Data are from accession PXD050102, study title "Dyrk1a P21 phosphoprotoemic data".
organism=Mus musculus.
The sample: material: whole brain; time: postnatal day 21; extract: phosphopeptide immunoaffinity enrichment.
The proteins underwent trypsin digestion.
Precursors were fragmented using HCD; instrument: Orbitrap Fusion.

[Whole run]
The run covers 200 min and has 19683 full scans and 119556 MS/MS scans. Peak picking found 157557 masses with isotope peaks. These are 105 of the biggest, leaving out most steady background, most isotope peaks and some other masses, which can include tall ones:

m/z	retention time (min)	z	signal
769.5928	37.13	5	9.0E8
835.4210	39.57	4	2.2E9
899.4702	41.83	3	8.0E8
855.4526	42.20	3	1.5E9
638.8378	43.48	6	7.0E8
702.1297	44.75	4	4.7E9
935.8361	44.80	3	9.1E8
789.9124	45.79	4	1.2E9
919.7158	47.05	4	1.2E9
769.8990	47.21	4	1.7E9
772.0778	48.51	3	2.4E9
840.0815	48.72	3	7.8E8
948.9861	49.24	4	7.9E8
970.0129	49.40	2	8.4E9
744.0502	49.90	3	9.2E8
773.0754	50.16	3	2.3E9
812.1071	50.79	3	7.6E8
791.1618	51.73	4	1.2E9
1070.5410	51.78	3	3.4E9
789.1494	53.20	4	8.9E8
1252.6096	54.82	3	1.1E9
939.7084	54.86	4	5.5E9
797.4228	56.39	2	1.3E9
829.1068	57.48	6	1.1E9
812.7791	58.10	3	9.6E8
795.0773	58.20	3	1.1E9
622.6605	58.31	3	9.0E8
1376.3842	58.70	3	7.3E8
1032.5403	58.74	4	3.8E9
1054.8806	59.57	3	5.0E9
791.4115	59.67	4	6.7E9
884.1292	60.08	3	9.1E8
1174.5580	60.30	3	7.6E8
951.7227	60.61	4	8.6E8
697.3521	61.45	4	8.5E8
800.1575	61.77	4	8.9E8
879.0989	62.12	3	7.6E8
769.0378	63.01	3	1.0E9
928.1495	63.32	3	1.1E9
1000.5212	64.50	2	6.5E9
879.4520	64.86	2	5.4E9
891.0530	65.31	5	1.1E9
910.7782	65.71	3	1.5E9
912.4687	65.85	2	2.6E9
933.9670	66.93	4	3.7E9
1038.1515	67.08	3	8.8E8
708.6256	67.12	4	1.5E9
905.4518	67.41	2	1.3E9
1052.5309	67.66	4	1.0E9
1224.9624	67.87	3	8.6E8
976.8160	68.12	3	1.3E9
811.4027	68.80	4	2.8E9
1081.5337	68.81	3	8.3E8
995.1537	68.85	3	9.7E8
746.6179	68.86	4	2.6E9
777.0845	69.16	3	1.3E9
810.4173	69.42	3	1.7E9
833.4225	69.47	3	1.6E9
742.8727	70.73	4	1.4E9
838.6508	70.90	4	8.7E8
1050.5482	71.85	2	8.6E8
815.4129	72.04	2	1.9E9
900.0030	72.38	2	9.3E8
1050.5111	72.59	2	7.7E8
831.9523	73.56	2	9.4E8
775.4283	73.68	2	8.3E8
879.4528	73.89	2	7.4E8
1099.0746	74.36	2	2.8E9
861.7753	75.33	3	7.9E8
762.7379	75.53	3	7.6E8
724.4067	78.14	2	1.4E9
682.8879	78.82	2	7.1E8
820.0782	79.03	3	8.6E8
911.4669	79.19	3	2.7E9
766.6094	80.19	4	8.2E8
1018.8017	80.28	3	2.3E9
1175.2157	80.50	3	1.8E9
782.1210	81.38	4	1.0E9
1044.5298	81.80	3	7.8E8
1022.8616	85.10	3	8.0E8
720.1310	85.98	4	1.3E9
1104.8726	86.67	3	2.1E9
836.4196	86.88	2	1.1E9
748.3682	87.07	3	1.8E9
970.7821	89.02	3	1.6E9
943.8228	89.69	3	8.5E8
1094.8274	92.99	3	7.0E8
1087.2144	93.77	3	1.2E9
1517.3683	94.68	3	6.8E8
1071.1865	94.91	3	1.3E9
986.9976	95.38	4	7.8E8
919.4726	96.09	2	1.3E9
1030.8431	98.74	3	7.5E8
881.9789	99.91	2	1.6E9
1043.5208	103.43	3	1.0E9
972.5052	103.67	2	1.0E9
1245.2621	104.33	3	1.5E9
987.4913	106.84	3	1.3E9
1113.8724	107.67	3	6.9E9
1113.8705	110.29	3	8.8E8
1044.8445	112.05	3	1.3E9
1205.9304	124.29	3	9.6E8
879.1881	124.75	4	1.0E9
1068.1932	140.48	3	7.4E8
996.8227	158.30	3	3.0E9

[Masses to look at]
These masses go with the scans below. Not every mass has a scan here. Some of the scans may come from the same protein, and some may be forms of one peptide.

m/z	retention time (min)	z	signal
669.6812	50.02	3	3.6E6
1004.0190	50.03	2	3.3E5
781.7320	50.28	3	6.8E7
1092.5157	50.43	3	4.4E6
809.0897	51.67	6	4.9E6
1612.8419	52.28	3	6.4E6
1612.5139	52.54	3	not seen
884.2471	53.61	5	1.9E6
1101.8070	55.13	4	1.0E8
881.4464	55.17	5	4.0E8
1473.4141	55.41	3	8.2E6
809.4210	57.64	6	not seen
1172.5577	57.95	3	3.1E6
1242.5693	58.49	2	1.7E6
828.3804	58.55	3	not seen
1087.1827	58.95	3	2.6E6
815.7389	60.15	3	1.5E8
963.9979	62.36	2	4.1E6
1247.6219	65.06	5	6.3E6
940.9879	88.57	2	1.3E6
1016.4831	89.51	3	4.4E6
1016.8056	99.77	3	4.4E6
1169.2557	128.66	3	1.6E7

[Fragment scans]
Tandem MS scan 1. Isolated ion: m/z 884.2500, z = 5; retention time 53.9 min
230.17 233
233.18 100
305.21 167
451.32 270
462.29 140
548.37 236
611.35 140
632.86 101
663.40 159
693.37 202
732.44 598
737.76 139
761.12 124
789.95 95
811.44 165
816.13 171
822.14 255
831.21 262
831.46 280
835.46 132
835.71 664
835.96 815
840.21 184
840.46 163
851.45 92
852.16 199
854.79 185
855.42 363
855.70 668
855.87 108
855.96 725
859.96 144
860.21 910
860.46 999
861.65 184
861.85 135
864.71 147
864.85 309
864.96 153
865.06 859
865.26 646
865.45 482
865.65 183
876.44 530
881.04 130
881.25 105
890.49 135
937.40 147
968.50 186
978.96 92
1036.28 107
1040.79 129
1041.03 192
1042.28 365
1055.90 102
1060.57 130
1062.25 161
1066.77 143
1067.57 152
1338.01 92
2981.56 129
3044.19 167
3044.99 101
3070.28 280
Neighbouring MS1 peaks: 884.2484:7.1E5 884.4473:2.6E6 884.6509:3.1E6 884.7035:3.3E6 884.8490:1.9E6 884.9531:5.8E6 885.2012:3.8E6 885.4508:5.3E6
Assignment: [TMTpro]-EGK[TMTpro]PEDEVEPEDEEK[TMTpro]S[Phospho]DEEEK[TMTpro]PDK[TMTpro], 0.90
Assigned peaks: 451.32 = y1; 305.21 = cleaved tag; 811.44 = b9++; 663.40 = y3; 859.96 = b10++; 462.29 = b3++; 632.86 = b6++; 851.45 = b10-NH3++

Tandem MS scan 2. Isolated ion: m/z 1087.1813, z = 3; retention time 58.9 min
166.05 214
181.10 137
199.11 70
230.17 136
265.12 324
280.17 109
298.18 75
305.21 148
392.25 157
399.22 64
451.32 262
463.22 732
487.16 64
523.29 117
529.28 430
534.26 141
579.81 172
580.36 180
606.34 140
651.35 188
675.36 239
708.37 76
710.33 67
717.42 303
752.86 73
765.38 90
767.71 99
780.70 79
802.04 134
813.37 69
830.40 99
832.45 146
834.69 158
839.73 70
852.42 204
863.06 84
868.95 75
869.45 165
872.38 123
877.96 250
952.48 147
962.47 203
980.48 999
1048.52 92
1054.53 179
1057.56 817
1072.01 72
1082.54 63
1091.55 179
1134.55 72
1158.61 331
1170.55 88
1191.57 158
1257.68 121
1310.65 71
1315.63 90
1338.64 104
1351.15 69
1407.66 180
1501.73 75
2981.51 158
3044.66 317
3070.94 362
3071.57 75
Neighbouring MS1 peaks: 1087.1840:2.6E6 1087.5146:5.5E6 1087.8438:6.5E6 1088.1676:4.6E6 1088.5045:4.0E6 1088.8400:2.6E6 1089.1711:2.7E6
Assignment: [TMTpro]-SMQGGSQPGGFS[Phospho]PGQSQVTPQDHEK[TMTpro], 0.95
Assigned peaks: 980.48 = b7; 1057.56 = y6; 529.28 = y6++; 1158.61 = y7; 717.42 = y3; 451.32 = y1; 877.96 = y13++; 852.42 = b6; 962.47 = b7-H2O; 651.35 = b3; 580.36 = y2; 1407.66 = b12-H3PO4; 1054.53 = precursor-H3PO4+++; 1091.55 = y18-H3PO4++; 579.81 = y7++; 869.45 = y13-NH3++; 1191.57 = b10; 392.25 = b1; 305.21 = cleaved tag; 952.48 = a7; 832.45 = y4; 181.10 = int TP-H2O; 1257.68 = y8; 523.29 = b2; 280.17 = int VTP-H2O; 1338.64 = b11; 765.38 = b5; 708.37 = b4; 298.18 = int VTP; 868.95 = y13-H2O++; 1134.55 = b9; 1310.65 = a11; 199.11 = int TP

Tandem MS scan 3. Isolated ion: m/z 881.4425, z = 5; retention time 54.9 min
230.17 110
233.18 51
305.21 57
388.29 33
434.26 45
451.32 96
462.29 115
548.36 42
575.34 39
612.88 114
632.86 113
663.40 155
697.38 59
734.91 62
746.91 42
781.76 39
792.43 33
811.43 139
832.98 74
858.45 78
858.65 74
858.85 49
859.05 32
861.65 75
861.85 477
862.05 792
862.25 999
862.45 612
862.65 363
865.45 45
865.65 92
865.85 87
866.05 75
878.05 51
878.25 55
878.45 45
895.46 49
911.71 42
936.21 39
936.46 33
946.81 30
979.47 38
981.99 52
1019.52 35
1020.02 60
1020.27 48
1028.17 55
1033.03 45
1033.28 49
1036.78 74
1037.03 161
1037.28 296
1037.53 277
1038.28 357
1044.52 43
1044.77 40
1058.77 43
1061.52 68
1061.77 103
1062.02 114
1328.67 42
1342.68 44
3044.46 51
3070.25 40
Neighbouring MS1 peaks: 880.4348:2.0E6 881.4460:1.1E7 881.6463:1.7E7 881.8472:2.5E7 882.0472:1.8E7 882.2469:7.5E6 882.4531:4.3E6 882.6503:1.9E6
Assignment: [TMTpro]-EGK[TMTpro]PEDEVEPEDEEK[TMTpro]S[Phospho]DEDEK[TMTpro]PDK[TMTpro], 0.99
Assigned peaks: 862.25 = precursor-H3PO4^5 iso2; 862.05 = precursor-H3PO4^5 iso1; 862.45 = precursor-H3PO4^5 iso3; 861.85 = precursor-H3PO4^5; 663.40 = y3; 811.43 = b9++; 462.29 = b3++; 612.88 = y5++; 632.86 = b6++; 451.32 = y1; 734.91 = y7++; 697.38 = b7++; 305.21 = cleaved tag; 878.25 = precursor-NH3^5 iso1; 981.99 = b12++; 878.05 = precursor-NH3^5; 434.26 = b1; 878.45 = precursor-NH3^5 iso2; 548.36 = y4++; 746.91 = b8++; 575.34 = b5++; 792.43 = y8++

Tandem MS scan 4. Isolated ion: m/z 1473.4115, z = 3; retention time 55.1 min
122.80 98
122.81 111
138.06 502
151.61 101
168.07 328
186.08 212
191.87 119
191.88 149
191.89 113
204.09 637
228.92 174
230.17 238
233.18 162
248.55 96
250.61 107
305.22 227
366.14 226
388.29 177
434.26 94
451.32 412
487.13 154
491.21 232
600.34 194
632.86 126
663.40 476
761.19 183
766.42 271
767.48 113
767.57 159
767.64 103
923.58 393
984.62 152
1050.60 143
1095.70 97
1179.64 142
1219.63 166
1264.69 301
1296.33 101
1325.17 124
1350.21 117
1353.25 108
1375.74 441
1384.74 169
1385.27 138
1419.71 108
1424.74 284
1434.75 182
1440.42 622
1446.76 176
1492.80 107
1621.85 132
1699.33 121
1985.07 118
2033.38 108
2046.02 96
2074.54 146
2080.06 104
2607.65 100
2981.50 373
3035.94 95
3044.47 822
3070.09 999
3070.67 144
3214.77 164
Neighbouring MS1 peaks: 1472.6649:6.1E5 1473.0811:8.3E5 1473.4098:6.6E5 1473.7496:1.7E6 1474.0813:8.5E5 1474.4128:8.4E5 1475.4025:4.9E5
Assignment: [TMTpro]-EGK[TMTpro]PEDEVEPEDEEK[TMTpro]S[Phospho]DEEEK[TMTpro]PDK[TMTpro] as its M+1 isotope, 0.90
Assigned peaks: 1440.42 = precursor-H3PO4+++; 663.40 = y3; 1375.74 = b7-H2O; 451.32 = y1; 923.58 = b3; 1264.69 = b6; 305.22 = cleaved tag; 1219.63 = y12-NH3++; 1621.85 = b9; 632.86 = b6++; 1492.80 = b8; 1095.70 = y4; 434.26 = b1

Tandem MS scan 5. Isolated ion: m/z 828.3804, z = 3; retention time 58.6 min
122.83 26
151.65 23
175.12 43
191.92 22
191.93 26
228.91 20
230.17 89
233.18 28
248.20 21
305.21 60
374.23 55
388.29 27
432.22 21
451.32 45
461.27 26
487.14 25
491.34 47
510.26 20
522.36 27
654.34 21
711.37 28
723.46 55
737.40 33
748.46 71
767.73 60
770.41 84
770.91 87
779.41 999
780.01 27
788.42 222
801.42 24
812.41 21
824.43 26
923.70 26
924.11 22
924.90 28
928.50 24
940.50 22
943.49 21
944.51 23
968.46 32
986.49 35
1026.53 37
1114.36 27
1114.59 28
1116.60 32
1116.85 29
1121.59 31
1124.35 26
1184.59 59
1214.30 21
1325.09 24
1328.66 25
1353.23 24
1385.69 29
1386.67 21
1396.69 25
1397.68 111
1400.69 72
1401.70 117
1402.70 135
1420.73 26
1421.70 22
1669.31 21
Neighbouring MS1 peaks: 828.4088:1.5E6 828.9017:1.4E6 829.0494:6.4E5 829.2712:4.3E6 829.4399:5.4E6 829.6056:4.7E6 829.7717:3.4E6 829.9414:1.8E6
Assignment: [TMTpro]-DAYGTSSLSSSSNSGS[Phospho]C[Carbamidomethyl]K[TMTpro], 0.50; else [TMTpro]-DAYGTSSLSSSSNS[Phospho]GSC[Carbamidomethyl]K[TMTpro], 0.20; else [TMTpro]-DAYGTSSLSSSS[Phospho]NSGSC[Carbamidomethyl]K[TMTpro], 0.05; else [TMTpro]-DAYGTSSLS[Phospho]SSSNSGSC[Carbamidomethyl]K[TMTpro], 0.05
Localization is not certain.
Assigned peaks (first sequence): 305.21 = cleaved tag; 451.32 = y1; 986.49 = b7; 737.40 = y4-H3PO4; 968.46 = b7-H2O; 711.37 = b4; 824.43 = y5-H3PO4; 654.34 = b3; 812.41 = b5

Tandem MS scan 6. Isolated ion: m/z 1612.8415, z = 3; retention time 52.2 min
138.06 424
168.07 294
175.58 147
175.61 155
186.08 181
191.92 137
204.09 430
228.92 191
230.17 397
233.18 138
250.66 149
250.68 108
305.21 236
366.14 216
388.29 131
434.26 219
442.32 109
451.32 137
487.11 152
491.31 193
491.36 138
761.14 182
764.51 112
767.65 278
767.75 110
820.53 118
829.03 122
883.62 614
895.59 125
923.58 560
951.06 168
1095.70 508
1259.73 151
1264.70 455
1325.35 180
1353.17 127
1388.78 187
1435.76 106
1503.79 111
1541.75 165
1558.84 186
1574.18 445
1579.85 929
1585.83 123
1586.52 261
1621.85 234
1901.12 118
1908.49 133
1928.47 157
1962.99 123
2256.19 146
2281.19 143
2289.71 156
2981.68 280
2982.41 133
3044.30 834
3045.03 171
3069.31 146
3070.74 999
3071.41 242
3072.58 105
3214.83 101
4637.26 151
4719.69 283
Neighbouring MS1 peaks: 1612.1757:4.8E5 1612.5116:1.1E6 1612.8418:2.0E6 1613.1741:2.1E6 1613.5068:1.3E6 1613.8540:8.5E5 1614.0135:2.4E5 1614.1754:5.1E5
Assignment: [TMTpro]-EGK[TMTpro]PEDEVEPEDEEK[TMTpro]S[Phospho]DEDEK[TMTpro]PDK[TMTpro]K[TMTpro] as its M+1 isotope, 0.90
Assigned peaks: 1579.85 = precursor-H3PO4+++; 883.62 = y2; 923.58 = b3; 1095.70 = y4; 1264.70 = b6; 305.21 = cleaved tag; 1621.85 = b9; 434.26 = b1; 491.31 = y3-NH3++; 1558.84 = y16-H3PO4++; 951.06 = y8++; 451.32 = y1; 895.59 = a3; 1962.99 = b12; 829.03 = y6++; 1901.12 = y8; 764.51 = y5++; 442.32 = y2++

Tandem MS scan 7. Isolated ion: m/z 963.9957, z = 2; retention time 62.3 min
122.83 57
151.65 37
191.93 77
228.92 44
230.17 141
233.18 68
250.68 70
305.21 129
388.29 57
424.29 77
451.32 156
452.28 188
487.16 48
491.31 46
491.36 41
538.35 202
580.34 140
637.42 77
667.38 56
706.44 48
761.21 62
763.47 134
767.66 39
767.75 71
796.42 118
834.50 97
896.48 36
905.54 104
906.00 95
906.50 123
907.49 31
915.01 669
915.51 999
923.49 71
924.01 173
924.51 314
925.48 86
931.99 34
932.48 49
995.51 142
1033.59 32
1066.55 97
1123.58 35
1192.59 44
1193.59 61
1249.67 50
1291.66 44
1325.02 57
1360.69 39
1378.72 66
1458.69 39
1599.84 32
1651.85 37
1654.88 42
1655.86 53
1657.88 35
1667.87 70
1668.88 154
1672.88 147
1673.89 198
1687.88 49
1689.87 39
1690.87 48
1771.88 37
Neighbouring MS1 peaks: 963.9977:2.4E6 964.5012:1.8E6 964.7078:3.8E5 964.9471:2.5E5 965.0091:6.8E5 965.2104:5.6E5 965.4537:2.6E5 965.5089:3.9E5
Assignment: [TMTpro]-FQSEQAAGS[Phospho]VSK[TMTpro], 0.99
Assigned peaks: 915.51 = precursor-H3PO4++ iso1; 915.01 = precursor-H3PO4++; 538.35 = y2; 452.28 = b1; 451.32 = y1; 995.51 = b6; 580.34 = b2; 763.47 = y5-H3PO4; 305.21 = cleaved tag; 796.42 = b4; 905.54 = y7-H3PO4; 834.50 = y6-H3PO4; 1066.55 = b7; 424.29 = a1; 637.42 = y3; 1193.59 = b9-H3PO4 iso1; 667.38 = b3; 1249.67 = y10-H3PO4; 932.48 = y6; 706.44 = y4-H3PO4; 1291.66 = b10-H3PO4; 1192.59 = b9-H3PO4; 1123.58 = b8; 1033.59 = y8-H3PO4

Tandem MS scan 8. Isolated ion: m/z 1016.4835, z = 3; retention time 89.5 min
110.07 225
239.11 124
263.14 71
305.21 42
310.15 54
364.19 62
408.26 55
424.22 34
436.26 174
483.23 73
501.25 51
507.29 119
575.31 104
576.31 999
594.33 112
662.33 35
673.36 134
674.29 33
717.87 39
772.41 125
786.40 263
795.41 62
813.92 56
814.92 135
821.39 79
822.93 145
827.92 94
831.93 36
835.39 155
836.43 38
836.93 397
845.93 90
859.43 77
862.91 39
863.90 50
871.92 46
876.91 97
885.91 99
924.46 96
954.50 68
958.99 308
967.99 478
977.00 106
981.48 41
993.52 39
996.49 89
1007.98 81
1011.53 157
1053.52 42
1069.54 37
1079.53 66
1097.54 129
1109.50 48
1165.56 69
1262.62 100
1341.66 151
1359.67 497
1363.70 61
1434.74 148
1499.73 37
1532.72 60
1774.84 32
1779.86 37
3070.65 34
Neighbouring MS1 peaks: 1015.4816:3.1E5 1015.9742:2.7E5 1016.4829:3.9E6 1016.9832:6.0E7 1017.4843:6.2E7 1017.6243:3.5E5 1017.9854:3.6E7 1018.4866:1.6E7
Assignment: none found

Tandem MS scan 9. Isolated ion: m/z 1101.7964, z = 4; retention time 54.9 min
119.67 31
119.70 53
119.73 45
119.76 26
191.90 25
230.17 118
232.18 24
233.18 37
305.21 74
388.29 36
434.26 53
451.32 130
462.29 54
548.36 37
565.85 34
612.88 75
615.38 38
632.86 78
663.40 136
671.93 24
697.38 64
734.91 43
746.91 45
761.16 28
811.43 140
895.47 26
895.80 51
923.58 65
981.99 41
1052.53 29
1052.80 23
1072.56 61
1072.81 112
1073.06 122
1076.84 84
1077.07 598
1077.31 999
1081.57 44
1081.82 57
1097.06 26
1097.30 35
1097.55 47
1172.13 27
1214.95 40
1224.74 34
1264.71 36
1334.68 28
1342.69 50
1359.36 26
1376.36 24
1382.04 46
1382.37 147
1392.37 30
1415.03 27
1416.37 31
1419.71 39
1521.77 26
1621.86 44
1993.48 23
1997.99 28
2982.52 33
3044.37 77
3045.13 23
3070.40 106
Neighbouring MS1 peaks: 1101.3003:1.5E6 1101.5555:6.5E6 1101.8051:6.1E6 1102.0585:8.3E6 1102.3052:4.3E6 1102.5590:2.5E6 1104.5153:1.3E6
Assignment: [TMTpro]-EGK[TMTpro]PEDEVEPEDEEK[TMTpro]S[Phospho]DEDEK[TMTpro]PDK[TMTpro] as its M+1 isotope, 0.99
Assigned peaks: 1077.31 = precursor-H3PO4++++ iso1; 1077.07 = precursor-H3PO4++++; 811.43 = b9++; 663.40 = y3; 451.32 = y1; 632.86 = b6++; 612.88 = y5++; 305.21 = cleaved tag; 923.58 = b3; 697.38 = b7++; 462.29 = b3++; 434.26 = b1; 1342.69 = y15-H3PO4++; 1097.55 = precursor-NH3++++ iso1; 746.91 = b8++; 1621.86 = b9; 734.91 = y7++; 981.99 = b12++; 548.36 = y4++; 1264.71 = b6; 1097.30 = precursor-NH3++++; 1224.74 = y5; 1172.13 = y12-H3PO4++; 1097.06 = precursor-H2O++++

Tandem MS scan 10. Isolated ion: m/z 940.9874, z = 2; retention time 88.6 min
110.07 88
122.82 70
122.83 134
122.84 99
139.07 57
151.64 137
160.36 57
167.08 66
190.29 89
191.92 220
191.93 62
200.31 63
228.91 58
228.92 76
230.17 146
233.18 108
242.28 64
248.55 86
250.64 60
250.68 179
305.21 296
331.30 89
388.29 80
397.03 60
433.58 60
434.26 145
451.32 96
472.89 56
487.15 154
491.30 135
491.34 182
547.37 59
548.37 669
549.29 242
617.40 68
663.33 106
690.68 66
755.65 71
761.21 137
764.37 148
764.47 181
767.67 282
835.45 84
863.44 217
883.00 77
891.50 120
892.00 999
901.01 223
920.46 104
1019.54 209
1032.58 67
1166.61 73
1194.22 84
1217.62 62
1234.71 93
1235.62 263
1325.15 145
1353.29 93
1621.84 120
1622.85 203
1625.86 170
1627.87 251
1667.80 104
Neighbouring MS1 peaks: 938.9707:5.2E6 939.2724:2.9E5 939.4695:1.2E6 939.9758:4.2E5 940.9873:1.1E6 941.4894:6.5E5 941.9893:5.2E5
Assignment: [TMTpro]-EDGGTVGVFS[Phospho]PK[TMTpro], 0.99
Assigned peaks: 892.00 = precursor-H3PO4++; 548.37 = y2; 305.21 = cleaved tag; 1235.62 = b10-H3PO4; 549.29 = b2; 863.44 = b6; 1019.54 = b8; 764.47 = y4-H3PO4; 764.37 = b5; 434.26 = b1; 663.33 = b4; 920.46 = b7; 451.32 = y1; 1234.71 = y10-H3PO4; 835.45 = a6; 1166.61 = b9; 617.40 = y3-H3PO4

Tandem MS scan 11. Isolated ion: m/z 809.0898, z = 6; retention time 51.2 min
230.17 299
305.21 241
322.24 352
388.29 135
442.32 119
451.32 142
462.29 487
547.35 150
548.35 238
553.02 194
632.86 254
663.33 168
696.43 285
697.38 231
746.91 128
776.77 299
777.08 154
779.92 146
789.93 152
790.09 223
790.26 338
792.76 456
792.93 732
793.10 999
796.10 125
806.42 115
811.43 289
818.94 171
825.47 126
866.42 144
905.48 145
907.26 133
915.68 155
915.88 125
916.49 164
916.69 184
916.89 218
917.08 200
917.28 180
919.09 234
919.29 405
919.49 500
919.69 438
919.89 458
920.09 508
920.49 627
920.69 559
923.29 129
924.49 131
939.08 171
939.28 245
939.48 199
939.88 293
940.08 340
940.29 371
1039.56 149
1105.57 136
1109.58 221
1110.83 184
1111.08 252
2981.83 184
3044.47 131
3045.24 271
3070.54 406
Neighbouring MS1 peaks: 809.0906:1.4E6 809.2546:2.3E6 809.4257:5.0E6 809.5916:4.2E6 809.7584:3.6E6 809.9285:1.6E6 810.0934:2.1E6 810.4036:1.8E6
Compared with scan 1, this peptide measures about 432.28 Da heavier. The peaks in common include scan 1's b3++, b6++, b9++ and y1.
Assignment: [TMTpro]-EGK[TMTpro]PEDEVEPEDEEK[TMTpro]S[Phospho]DEEEK[TMTpro]PDK[TMTpro]K[TMTpro], 0.90
Assigned peaks: 793.10 = precursor-H3PO4^6 iso2; 792.93 = precursor-H3PO4^6 iso1; 462.29 = b3++; 792.76 = precursor-H3PO4^6; 811.43 = b9++; 632.86 = b6++; 305.21 = cleaved tag; 548.35 = y4++; 697.38 = b7++; 553.02 = y6+++; 451.32 = y1; 924.49 = b11++; 746.91 = b8++; 442.32 = y2++

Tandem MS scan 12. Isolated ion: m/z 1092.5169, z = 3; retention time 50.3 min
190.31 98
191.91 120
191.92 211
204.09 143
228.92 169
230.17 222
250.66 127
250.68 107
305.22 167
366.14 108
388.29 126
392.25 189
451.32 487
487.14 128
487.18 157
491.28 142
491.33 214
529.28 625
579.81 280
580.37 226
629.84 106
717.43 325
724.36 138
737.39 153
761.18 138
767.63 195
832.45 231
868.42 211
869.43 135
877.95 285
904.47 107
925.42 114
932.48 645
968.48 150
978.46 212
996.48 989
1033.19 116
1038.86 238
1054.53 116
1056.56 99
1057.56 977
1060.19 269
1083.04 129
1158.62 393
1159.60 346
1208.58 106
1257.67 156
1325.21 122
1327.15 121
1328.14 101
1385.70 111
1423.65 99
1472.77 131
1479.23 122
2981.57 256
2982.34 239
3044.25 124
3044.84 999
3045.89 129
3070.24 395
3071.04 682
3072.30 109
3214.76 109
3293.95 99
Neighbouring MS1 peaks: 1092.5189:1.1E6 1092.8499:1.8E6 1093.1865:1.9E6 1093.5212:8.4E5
Relative to scan 2, this peptide measures about 16.01 Da heavier. Shared peaks include scan 2's y3, y4, y6, y6++, y7, y7++, y8 and y13++. Shifted by that mass: that scan's b4 to 724.36, b6 to 868.42, b7 to 996.48.
Assignment: [TMTpro]-SM[Oxidation]QGGSQPGGFS[Phospho]PGQSQVTPQDHEK[TMTpro], 0.99
Assigned peaks: 996.48 = b7; 1057.56 = y6; 932.48 = b7-CH4SO; 529.28 = y6++; 451.32 = y1; 1158.62 = y7; 717.43 = y3; 877.95 = y13++; 579.81 = y7++; 832.45 = y4; 580.37 = y2; 978.46 = b7-H2O; 868.42 = b6; 392.25 = b1; 305.22 = cleaved tag; 1257.67 = y8; 968.48 = a7; 724.36 = b4; 869.43 = y13-NH3++; 1472.77 = y10; 1423.65 = b12-H3PO4

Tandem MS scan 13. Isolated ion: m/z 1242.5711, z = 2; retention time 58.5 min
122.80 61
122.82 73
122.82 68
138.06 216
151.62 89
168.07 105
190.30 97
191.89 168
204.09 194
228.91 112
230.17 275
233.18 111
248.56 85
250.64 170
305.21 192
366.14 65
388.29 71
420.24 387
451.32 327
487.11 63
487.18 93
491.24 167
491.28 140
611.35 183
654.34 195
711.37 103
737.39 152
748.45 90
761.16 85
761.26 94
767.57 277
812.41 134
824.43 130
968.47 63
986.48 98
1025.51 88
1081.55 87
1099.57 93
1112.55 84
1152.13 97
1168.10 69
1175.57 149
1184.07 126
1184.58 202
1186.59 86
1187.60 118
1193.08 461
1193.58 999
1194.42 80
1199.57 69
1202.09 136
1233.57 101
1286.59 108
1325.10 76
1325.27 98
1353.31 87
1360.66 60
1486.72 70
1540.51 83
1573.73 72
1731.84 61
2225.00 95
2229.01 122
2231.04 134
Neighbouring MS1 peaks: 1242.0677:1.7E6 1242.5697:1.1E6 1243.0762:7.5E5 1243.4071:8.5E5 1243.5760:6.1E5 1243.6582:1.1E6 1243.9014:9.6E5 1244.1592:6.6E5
Assignment: [TMTpro]-DAYGTSSLSSSSNSGS[Phospho]C[Carbamidomethyl]K[TMTpro] as its M+1 isotope, 0.90; else [TMTpro]-DAYGTSSLSSSSNS[Phospho]GSC[Carbamidomethyl]K[TMTpro] as its M+1 isotope, 0.10
Localization is not certain.
Assigned peaks (first sequence): 1193.58 = precursor-H3PO4++ iso1; 1193.08 = precursor-H3PO4++; 420.24 = b1; 451.32 = y1; 654.34 = b3; 305.21 = cleaved tag; 611.35 = y2; 737.39 = y4-H3PO4; 491.28 = b2; 812.41 = b5; 824.43 = y5-H3PO4; 1286.59 = y10-H3PO4; 711.37 = b4; 1233.57 = precursor-NH3++; 986.48 = b7; 1099.57 = b8; 1025.51 = y7-H3PO4; 1081.55 = b8-H2O; 1186.59 = b9; 1112.55 = y8-H3PO4; 1573.73 = y13-H3PO4; 1486.72 = y12-H3PO4; 1199.57 = y9-H3PO4; 968.47 = b7-H2O; 1731.84 = y15-H3PO4; 1360.66 = b11

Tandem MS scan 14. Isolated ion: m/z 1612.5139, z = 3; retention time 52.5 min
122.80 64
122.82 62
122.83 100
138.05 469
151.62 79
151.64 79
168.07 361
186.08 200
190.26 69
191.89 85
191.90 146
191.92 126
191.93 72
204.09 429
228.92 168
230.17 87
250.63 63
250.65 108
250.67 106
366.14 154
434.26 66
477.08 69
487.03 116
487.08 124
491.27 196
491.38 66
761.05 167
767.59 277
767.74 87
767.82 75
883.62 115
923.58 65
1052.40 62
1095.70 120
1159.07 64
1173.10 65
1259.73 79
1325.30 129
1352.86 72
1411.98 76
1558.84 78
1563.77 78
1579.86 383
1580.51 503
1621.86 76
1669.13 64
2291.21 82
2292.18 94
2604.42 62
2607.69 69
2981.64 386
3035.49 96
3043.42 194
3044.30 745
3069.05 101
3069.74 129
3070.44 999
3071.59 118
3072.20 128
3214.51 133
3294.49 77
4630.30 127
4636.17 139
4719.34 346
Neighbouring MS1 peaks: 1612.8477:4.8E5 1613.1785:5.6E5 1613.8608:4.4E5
Assignment: [TMTpro]-EGK[TMTpro]PEDEVEPEDEEK[TMTpro]S[Phospho]DEDEK[TMTpro]PDK[TMTpro]K[TMTpro], 0.90
Assigned peaks: 1579.86 = precursor-H3PO4+++; 1095.70 = y4; 883.62 = y2; 1558.84 = y16-H3PO4++; 1621.86 = b9; 434.26 = b1; 923.58 = b3

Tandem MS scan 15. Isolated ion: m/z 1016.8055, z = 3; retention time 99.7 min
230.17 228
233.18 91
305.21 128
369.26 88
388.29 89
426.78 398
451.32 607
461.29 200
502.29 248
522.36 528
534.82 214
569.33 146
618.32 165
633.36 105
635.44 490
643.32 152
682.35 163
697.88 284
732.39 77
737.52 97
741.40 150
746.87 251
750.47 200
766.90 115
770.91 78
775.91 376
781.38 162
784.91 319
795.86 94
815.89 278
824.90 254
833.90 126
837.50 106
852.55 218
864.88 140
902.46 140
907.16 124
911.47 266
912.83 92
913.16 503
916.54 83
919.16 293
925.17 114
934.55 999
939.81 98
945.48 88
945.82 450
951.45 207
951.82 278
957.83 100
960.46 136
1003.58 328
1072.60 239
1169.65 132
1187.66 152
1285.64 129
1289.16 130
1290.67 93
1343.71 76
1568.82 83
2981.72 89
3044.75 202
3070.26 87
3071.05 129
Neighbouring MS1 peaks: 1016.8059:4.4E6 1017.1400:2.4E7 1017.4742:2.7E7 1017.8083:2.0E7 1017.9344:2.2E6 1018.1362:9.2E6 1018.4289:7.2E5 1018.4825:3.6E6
Assignment: unidentified

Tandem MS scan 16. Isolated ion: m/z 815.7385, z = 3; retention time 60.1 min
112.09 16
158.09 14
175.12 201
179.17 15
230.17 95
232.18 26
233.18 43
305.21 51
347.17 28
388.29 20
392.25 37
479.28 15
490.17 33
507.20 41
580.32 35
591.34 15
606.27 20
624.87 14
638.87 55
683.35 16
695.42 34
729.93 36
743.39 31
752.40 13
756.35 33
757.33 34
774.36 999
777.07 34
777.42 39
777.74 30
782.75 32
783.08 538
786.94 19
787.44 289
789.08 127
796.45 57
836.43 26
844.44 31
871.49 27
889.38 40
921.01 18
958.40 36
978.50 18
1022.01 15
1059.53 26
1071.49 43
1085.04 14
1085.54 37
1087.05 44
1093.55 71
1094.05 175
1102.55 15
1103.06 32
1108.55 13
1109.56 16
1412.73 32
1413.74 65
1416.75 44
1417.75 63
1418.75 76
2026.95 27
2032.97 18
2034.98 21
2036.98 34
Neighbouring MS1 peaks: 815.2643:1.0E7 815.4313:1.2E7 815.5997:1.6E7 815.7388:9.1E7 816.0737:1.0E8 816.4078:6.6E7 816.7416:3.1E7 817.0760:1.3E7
Assignment: [TMTpro]-SSTYTK[TMTpro]LS[Phospho]DPAVC[Carbamidomethyl]GDR, 0.99
Assigned peaks: 774.36 = y7; 783.08 = precursor-H3PO4+++; 787.44 = b9-H3PO4++; 175.12 = y1; 638.87 = b6++; 305.21 = cleaved tag; 1087.05 = b15-H3PO4++; 1071.49 = y10-H3PO4; 507.20 = y4; 889.38 = y8; 392.25 = b1; 729.93 = b8-H3PO4++; 958.40 = y9-H3PO4; 580.32 = b3; 695.42 = b7++; 757.33 = y7-NH3; 490.17 = y4-NH3; 756.35 = y7-H2O; 743.39 = b4; 844.44 = b5; 347.17 = y3; 871.49 = b11-H3PO4++; 836.43 = b9++; 606.27 = y5; 921.01 = b12-H3PO4++; 978.50 = y15-H3PO4++; 112.09 = imm R-NH3; 479.28 = b2; 158.09 = y1-NH3; 752.40 = y11-H3PO4++

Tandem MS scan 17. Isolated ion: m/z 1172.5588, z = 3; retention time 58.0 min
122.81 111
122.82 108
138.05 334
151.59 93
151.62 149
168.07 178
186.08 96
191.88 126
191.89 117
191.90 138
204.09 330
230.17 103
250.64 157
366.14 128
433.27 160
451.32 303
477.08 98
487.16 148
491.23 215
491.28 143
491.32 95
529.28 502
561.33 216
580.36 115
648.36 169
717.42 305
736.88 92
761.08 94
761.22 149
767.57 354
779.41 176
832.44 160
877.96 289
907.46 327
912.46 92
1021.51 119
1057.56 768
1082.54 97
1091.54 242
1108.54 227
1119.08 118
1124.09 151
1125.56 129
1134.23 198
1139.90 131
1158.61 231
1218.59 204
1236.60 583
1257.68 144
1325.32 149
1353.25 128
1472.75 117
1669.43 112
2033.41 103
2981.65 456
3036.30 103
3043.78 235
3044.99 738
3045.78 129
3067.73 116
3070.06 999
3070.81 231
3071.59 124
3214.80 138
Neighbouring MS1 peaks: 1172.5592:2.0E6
Compared with scan 2, the neutral mass is about 256.13 Da heavier. The peaks in common include that scan's y2, y3, y4, y6, y6++, y7, y8 and y13++. Shifted by that mass: scan 2's b1 to 648.36 (b4 here), b2 to 779.41 (b5 here), b3 to 907.46 (b6 here), b5 to 1021.51 (b8 here), b6 to 1108.54 (b9 here).
Assignment: [TMTpro]-QGASMQGGSQPGGFS[Phospho]PGQSQVTPQDHEK[TMTpro], 0.99
Assigned peaks: 1057.56 = y6; 1236.60 = b10; 529.28 = y6++; 907.46 = b6; 717.42 = y3; 451.32 = y1; 877.96 = y13++; 1091.54 = y18-H3PO4++; 1158.61 = y7; 1108.54 = b9; 561.33 = b3; 1218.59 = b10-H2O; 779.41 = b5; 648.36 = b4; 433.27 = b1; 832.44 = y4; 1257.68 = y8; 1139.90 = precursor-H3PO4+++; 1021.51 = b8; 1472.75 = y10; 580.36 = y2; 736.88 = y10++; 912.46 = y14-H3PO4++

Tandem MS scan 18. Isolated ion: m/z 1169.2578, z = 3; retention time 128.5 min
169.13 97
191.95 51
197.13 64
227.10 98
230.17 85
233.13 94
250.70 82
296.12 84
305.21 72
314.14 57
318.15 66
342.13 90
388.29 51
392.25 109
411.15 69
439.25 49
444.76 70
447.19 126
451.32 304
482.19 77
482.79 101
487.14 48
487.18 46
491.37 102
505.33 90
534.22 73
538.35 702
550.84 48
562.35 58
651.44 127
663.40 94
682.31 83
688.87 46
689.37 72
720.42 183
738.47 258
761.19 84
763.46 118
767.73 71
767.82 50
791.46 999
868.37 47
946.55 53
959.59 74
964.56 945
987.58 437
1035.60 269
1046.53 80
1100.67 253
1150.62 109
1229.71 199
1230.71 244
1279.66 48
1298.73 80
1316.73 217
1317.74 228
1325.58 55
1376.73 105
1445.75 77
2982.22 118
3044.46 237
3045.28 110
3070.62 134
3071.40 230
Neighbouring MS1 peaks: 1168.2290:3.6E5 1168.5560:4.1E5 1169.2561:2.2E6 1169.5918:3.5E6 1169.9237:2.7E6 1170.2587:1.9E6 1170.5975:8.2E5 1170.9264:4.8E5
Assignment: [TMTpro]-SLGTGAPVIESPYGESIS[Phospho]PEDAPESISK[TMTpro], 0.90; else [TMTpro]-SLGTGAPVIESPYGES[Phospho]ISPEDAPESISK[TMTpro], 0.10
Localization is not certain.
Assigned peaks (first sequence): 791.46 = b6; 964.56 = y6; 538.35 = y2; 987.58 = b8; 451.32 = y1; 1035.60 = y7; 738.47 = y4; 1100.67 = b9; 1230.71 = b10 iso1; 1317.74 = b11 iso1; 1316.73 = b11; 1229.71 = b10; 720.42 = b5; 651.44 = y3; 447.19 = int PYGE; 763.46 = a6; 392.25 = b1; 1150.62 = y8; 1376.73 = y10; 482.79 = y6++; 227.10 = int PE; 169.13 = int PV-CO; 663.40 = b4; 505.33 = b2; 342.13 = int PED; 296.12 = int ESP-H2O; 1046.53 = y17-H3PO4++; 1298.73 = b11-H2O; 1445.75 = y11-H3PO4; 959.59 = a8; 534.22 = int PYGES; 689.37 = y10++ iso1; 305.21 = cleaved tag; 318.15 = int PYG; 197.13 = int PV; 562.35 = b3; 314.14 = int ESP; 946.55 = y6-H2O; 439.25 = int PVIE; 1279.66 = y9; 688.87 = y10++

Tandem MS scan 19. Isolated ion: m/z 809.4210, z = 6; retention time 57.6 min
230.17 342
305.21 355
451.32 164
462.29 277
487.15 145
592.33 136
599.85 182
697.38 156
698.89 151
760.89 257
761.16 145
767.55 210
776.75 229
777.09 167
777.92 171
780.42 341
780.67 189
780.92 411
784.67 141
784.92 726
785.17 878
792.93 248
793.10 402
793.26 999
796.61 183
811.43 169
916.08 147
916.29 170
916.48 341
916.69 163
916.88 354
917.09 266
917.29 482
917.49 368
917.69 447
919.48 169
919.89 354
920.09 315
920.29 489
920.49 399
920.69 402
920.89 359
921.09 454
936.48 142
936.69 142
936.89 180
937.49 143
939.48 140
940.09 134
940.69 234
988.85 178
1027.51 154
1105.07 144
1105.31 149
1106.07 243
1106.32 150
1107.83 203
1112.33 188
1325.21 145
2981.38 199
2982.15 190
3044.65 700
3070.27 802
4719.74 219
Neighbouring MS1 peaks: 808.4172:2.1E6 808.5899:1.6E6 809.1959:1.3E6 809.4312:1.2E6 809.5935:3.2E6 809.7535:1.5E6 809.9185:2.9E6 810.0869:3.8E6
Assignment: [TMTpro]-EGK[TMTpro]PEDEVEPEDEEK[TMTpro]S[Phospho]DEEEK[TMTpro]PDK[TMTpro]K[TMTpro] as its M+2 isotope, 0.60
Assigned peaks: 305.21 = cleaved tag; 462.29 = b3++; 811.43 = b9++; 451.32 = y1; 697.38 = b7++

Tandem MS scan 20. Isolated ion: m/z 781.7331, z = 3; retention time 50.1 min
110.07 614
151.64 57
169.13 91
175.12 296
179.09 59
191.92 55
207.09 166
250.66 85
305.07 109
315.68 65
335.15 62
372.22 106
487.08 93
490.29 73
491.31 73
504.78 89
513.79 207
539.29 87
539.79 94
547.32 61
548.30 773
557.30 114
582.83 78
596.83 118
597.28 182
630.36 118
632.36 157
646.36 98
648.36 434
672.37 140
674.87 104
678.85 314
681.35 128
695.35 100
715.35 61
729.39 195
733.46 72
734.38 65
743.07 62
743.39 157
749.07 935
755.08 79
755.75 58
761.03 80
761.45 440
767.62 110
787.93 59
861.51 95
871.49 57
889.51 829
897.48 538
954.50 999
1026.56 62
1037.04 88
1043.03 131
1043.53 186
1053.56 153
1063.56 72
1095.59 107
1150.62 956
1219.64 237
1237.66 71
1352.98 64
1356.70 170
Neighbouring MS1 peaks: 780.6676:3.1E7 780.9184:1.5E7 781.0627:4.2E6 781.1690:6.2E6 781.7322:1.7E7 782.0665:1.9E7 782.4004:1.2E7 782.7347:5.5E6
Assignment: [TMTpro]-GQGTLQHS[Phospho]PVGPAGPASIER, 0.99
Assigned peaks: 954.50 = y10; 1150.62 = y12; 749.07 = precursor-H3PO4+++; 889.51 = b6; 548.30 = b8-H3PO4++; 110.07 = imm H; 897.48 = y9; 761.45 = b5; 648.36 = b4; 678.85 = y14-H3PO4++; 175.12 = y1; 1219.64 = y13-H3PO4; 513.79 = b7++; 729.39 = y7; 1356.70 = y14-H3PO4; 1053.56 = y11; 672.37 = y6; 596.83 = b9-H3PO4++; 630.36 = b4-H2O; 557.30 = y5-H2O; 305.07 = int HS[Phospho]; 1095.59 = b8-H3PO4; 674.87 = b11-H3PO4++; 695.35 = b10++; 646.36 = b10-H3PO4++; 861.51 = a6; 504.78 = b7-H2O++; 490.29 = b2; 733.46 = a5; 1026.56 = b7; 547.32 = b3; 871.49 = b6-H2O

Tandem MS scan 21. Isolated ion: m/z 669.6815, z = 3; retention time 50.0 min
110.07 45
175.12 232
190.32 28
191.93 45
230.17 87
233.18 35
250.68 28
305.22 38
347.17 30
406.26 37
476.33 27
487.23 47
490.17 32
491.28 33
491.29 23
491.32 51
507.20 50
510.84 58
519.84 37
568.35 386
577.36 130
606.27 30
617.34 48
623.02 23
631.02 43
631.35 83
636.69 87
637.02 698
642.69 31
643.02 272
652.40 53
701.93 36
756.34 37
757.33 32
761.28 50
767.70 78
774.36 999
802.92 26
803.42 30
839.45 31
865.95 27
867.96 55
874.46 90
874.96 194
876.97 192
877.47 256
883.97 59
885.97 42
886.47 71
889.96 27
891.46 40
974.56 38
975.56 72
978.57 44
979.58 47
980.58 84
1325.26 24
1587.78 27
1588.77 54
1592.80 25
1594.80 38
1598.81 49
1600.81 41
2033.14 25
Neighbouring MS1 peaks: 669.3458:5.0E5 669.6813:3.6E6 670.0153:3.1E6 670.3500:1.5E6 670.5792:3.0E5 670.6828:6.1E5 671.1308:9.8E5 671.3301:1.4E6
Against scan 16, this peptide measures about 438.17 Da lighter. Recurring here: scan 16's y1, y3, y4, y5 and y7. Shifted by that mass, divided by the ion's charge: that scan's b5 to 406.26 (b1 here), b7++ to 476.33 (b3++ here), b9++ to 617.34 (b5++ here).
Assignment: [TMTpro]-TK[TMTpro]LS[Phospho]DPAVC[Carbamidomethyl]GDR, 0.99
Assigned peaks: 774.36 = y7; 637.02 = precursor-H3PO4+++; 568.35 = b5-H3PO4++; 175.12 = y1; 510.84 = b4-H3PO4++; 867.96 = b11-H3PO4++; 652.40 = b7-H3PO4++; 507.20 = y4; 617.34 = b5++; 305.22 = cleaved tag; 756.34 = y7-H2O; 406.26 = b1; 701.93 = b8-H3PO4++; 490.17 = y4-NH3; 757.33 = y7-NH3; 606.27 = y5; 347.17 = y3; 476.33 = b3++

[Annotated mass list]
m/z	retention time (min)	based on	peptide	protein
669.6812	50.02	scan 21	[TMTpro]-TK[TMTpro]LS[Phospho]DPAVC[Carbamidomethyl]GDR	Snph
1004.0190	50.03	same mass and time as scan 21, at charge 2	[TMTpro]-TK[TMTpro]LS[Phospho]DPAVC[Carbamidomethyl]GDR	Snph
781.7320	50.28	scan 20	[TMTpro]-GQGTLQHS[Phospho]PVGPAGPASIER	Cstf2
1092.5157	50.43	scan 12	[TMTpro]-SM[Oxidation]QGGSQPGGFS[Phospho]PGQSQVTPQDHEK[TMTpro]	Cstf2
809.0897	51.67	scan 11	[TMTpro]-EGK[TMTpro]PEDEVEPEDEEK[TMTpro]S[Phospho]DEEEK[TMTpro]PDK[TMTpro]K[TMTpro]	a variant or close relative of Tceal3
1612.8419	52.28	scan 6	[TMTpro]-EGK[TMTpro]PEDEVEPEDEEK[TMTpro]S[Phospho]DEDEK[TMTpro]PDK[TMTpro]K[TMTpro] as its M+1 isotope	Tceal3
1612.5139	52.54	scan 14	[TMTpro]-EGK[TMTpro]PEDEVEPEDEEK[TMTpro]S[Phospho]DEDEK[TMTpro]PDK[TMTpro]K[TMTpro]	Tceal3
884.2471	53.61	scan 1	[TMTpro]-EGK[TMTpro]PEDEVEPEDEEK[TMTpro]S[Phospho]DEEEK[TMTpro]PDK[TMTpro]	a variant or close relative of Tceal3
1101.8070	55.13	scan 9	[TMTpro]-EGK[TMTpro]PEDEVEPEDEEK[TMTpro]S[Phospho]DEDEK[TMTpro]PDK[TMTpro] as its M+1 isotope	Tceal3
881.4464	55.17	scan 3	[TMTpro]-EGK[TMTpro]PEDEVEPEDEEK[TMTpro]S[Phospho]DEDEK[TMTpro]PDK[TMTpro]	Tceal3
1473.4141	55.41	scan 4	[TMTpro]-EGK[TMTpro]PEDEVEPEDEEK[TMTpro]S[Phospho]DEEEK[TMTpro]PDK[TMTpro] as its M+1 isotope	a variant or close relative of Tceal3
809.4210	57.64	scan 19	[TMTpro]-EGK[TMTpro]PEDEVEPEDEEK[TMTpro]S[Phospho]DEEEK[TMTpro]PDK[TMTpro]K[TMTpro] as its M+2 isotope (uncertain)	a variant or close relative of Tceal3, if the peptide is right
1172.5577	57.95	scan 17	[TMTpro]-QGASMQGGSQPGGFS[Phospho]PGQSQVTPQDHEK[TMTpro]	Cstf2
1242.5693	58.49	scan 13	[TMTpro]-DAYGTSSLSSSSNSGS[Phospho]C[Carbamidomethyl]K[TMTpro] as its M+1 isotope (site uncertain)	Snph
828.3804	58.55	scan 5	[TMTpro]-DAYGTSSLSSSSNSGS[Phospho]C[Carbamidomethyl]K[TMTpro] (only a guess)	Snph, if the peptide is right
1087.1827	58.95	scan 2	[TMTpro]-SMQGGSQPGGFS[Phospho]PGQSQVTPQDHEK[TMTpro]	Cstf2
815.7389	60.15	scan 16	[TMTpro]-SSTYTK[TMTpro]LS[Phospho]DPAVC[Carbamidomethyl]GDR	Snph
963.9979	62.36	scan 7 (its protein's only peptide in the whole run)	[TMTpro]-FQSEQAAGS[Phospho]VSK[TMTpro]	Fis1 (rests on one peptide)
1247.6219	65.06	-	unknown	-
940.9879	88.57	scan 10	[TMTpro]-EDGGTVGVFS[Phospho]PK[TMTpro]	Kif1c
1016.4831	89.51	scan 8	unknown	-
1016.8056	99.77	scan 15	unknown	-
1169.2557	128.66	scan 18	[TMTpro]-SLGTGAPVIESPYGESIS[Phospho]PEDAPESISK[TMTpro] (site uncertain)	Cstf2

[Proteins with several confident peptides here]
- Scans 1, 3, 4, 6, 9, 11 and 14: 4 peptides of Transcription elongation factor A protein-like 3 (Tceal3, Q8R0A5) or of its close relatives. Scan 19 may belong here too.
- Scans 2, 12, 17, 18 and 20: 4 peptides of BetaCstF-64 variant 3 (Cstf2, B3V097). These scans cover residues 103-130, 295-314 and 563-590 of its 630 residues.
- Scans 13, 16 and 21: 3 peptides of Syntaphilin (Snph, Q80U23). These scans cover residues 27-44 and 212-227 of its 495 residues. Scan 5 may belong here too.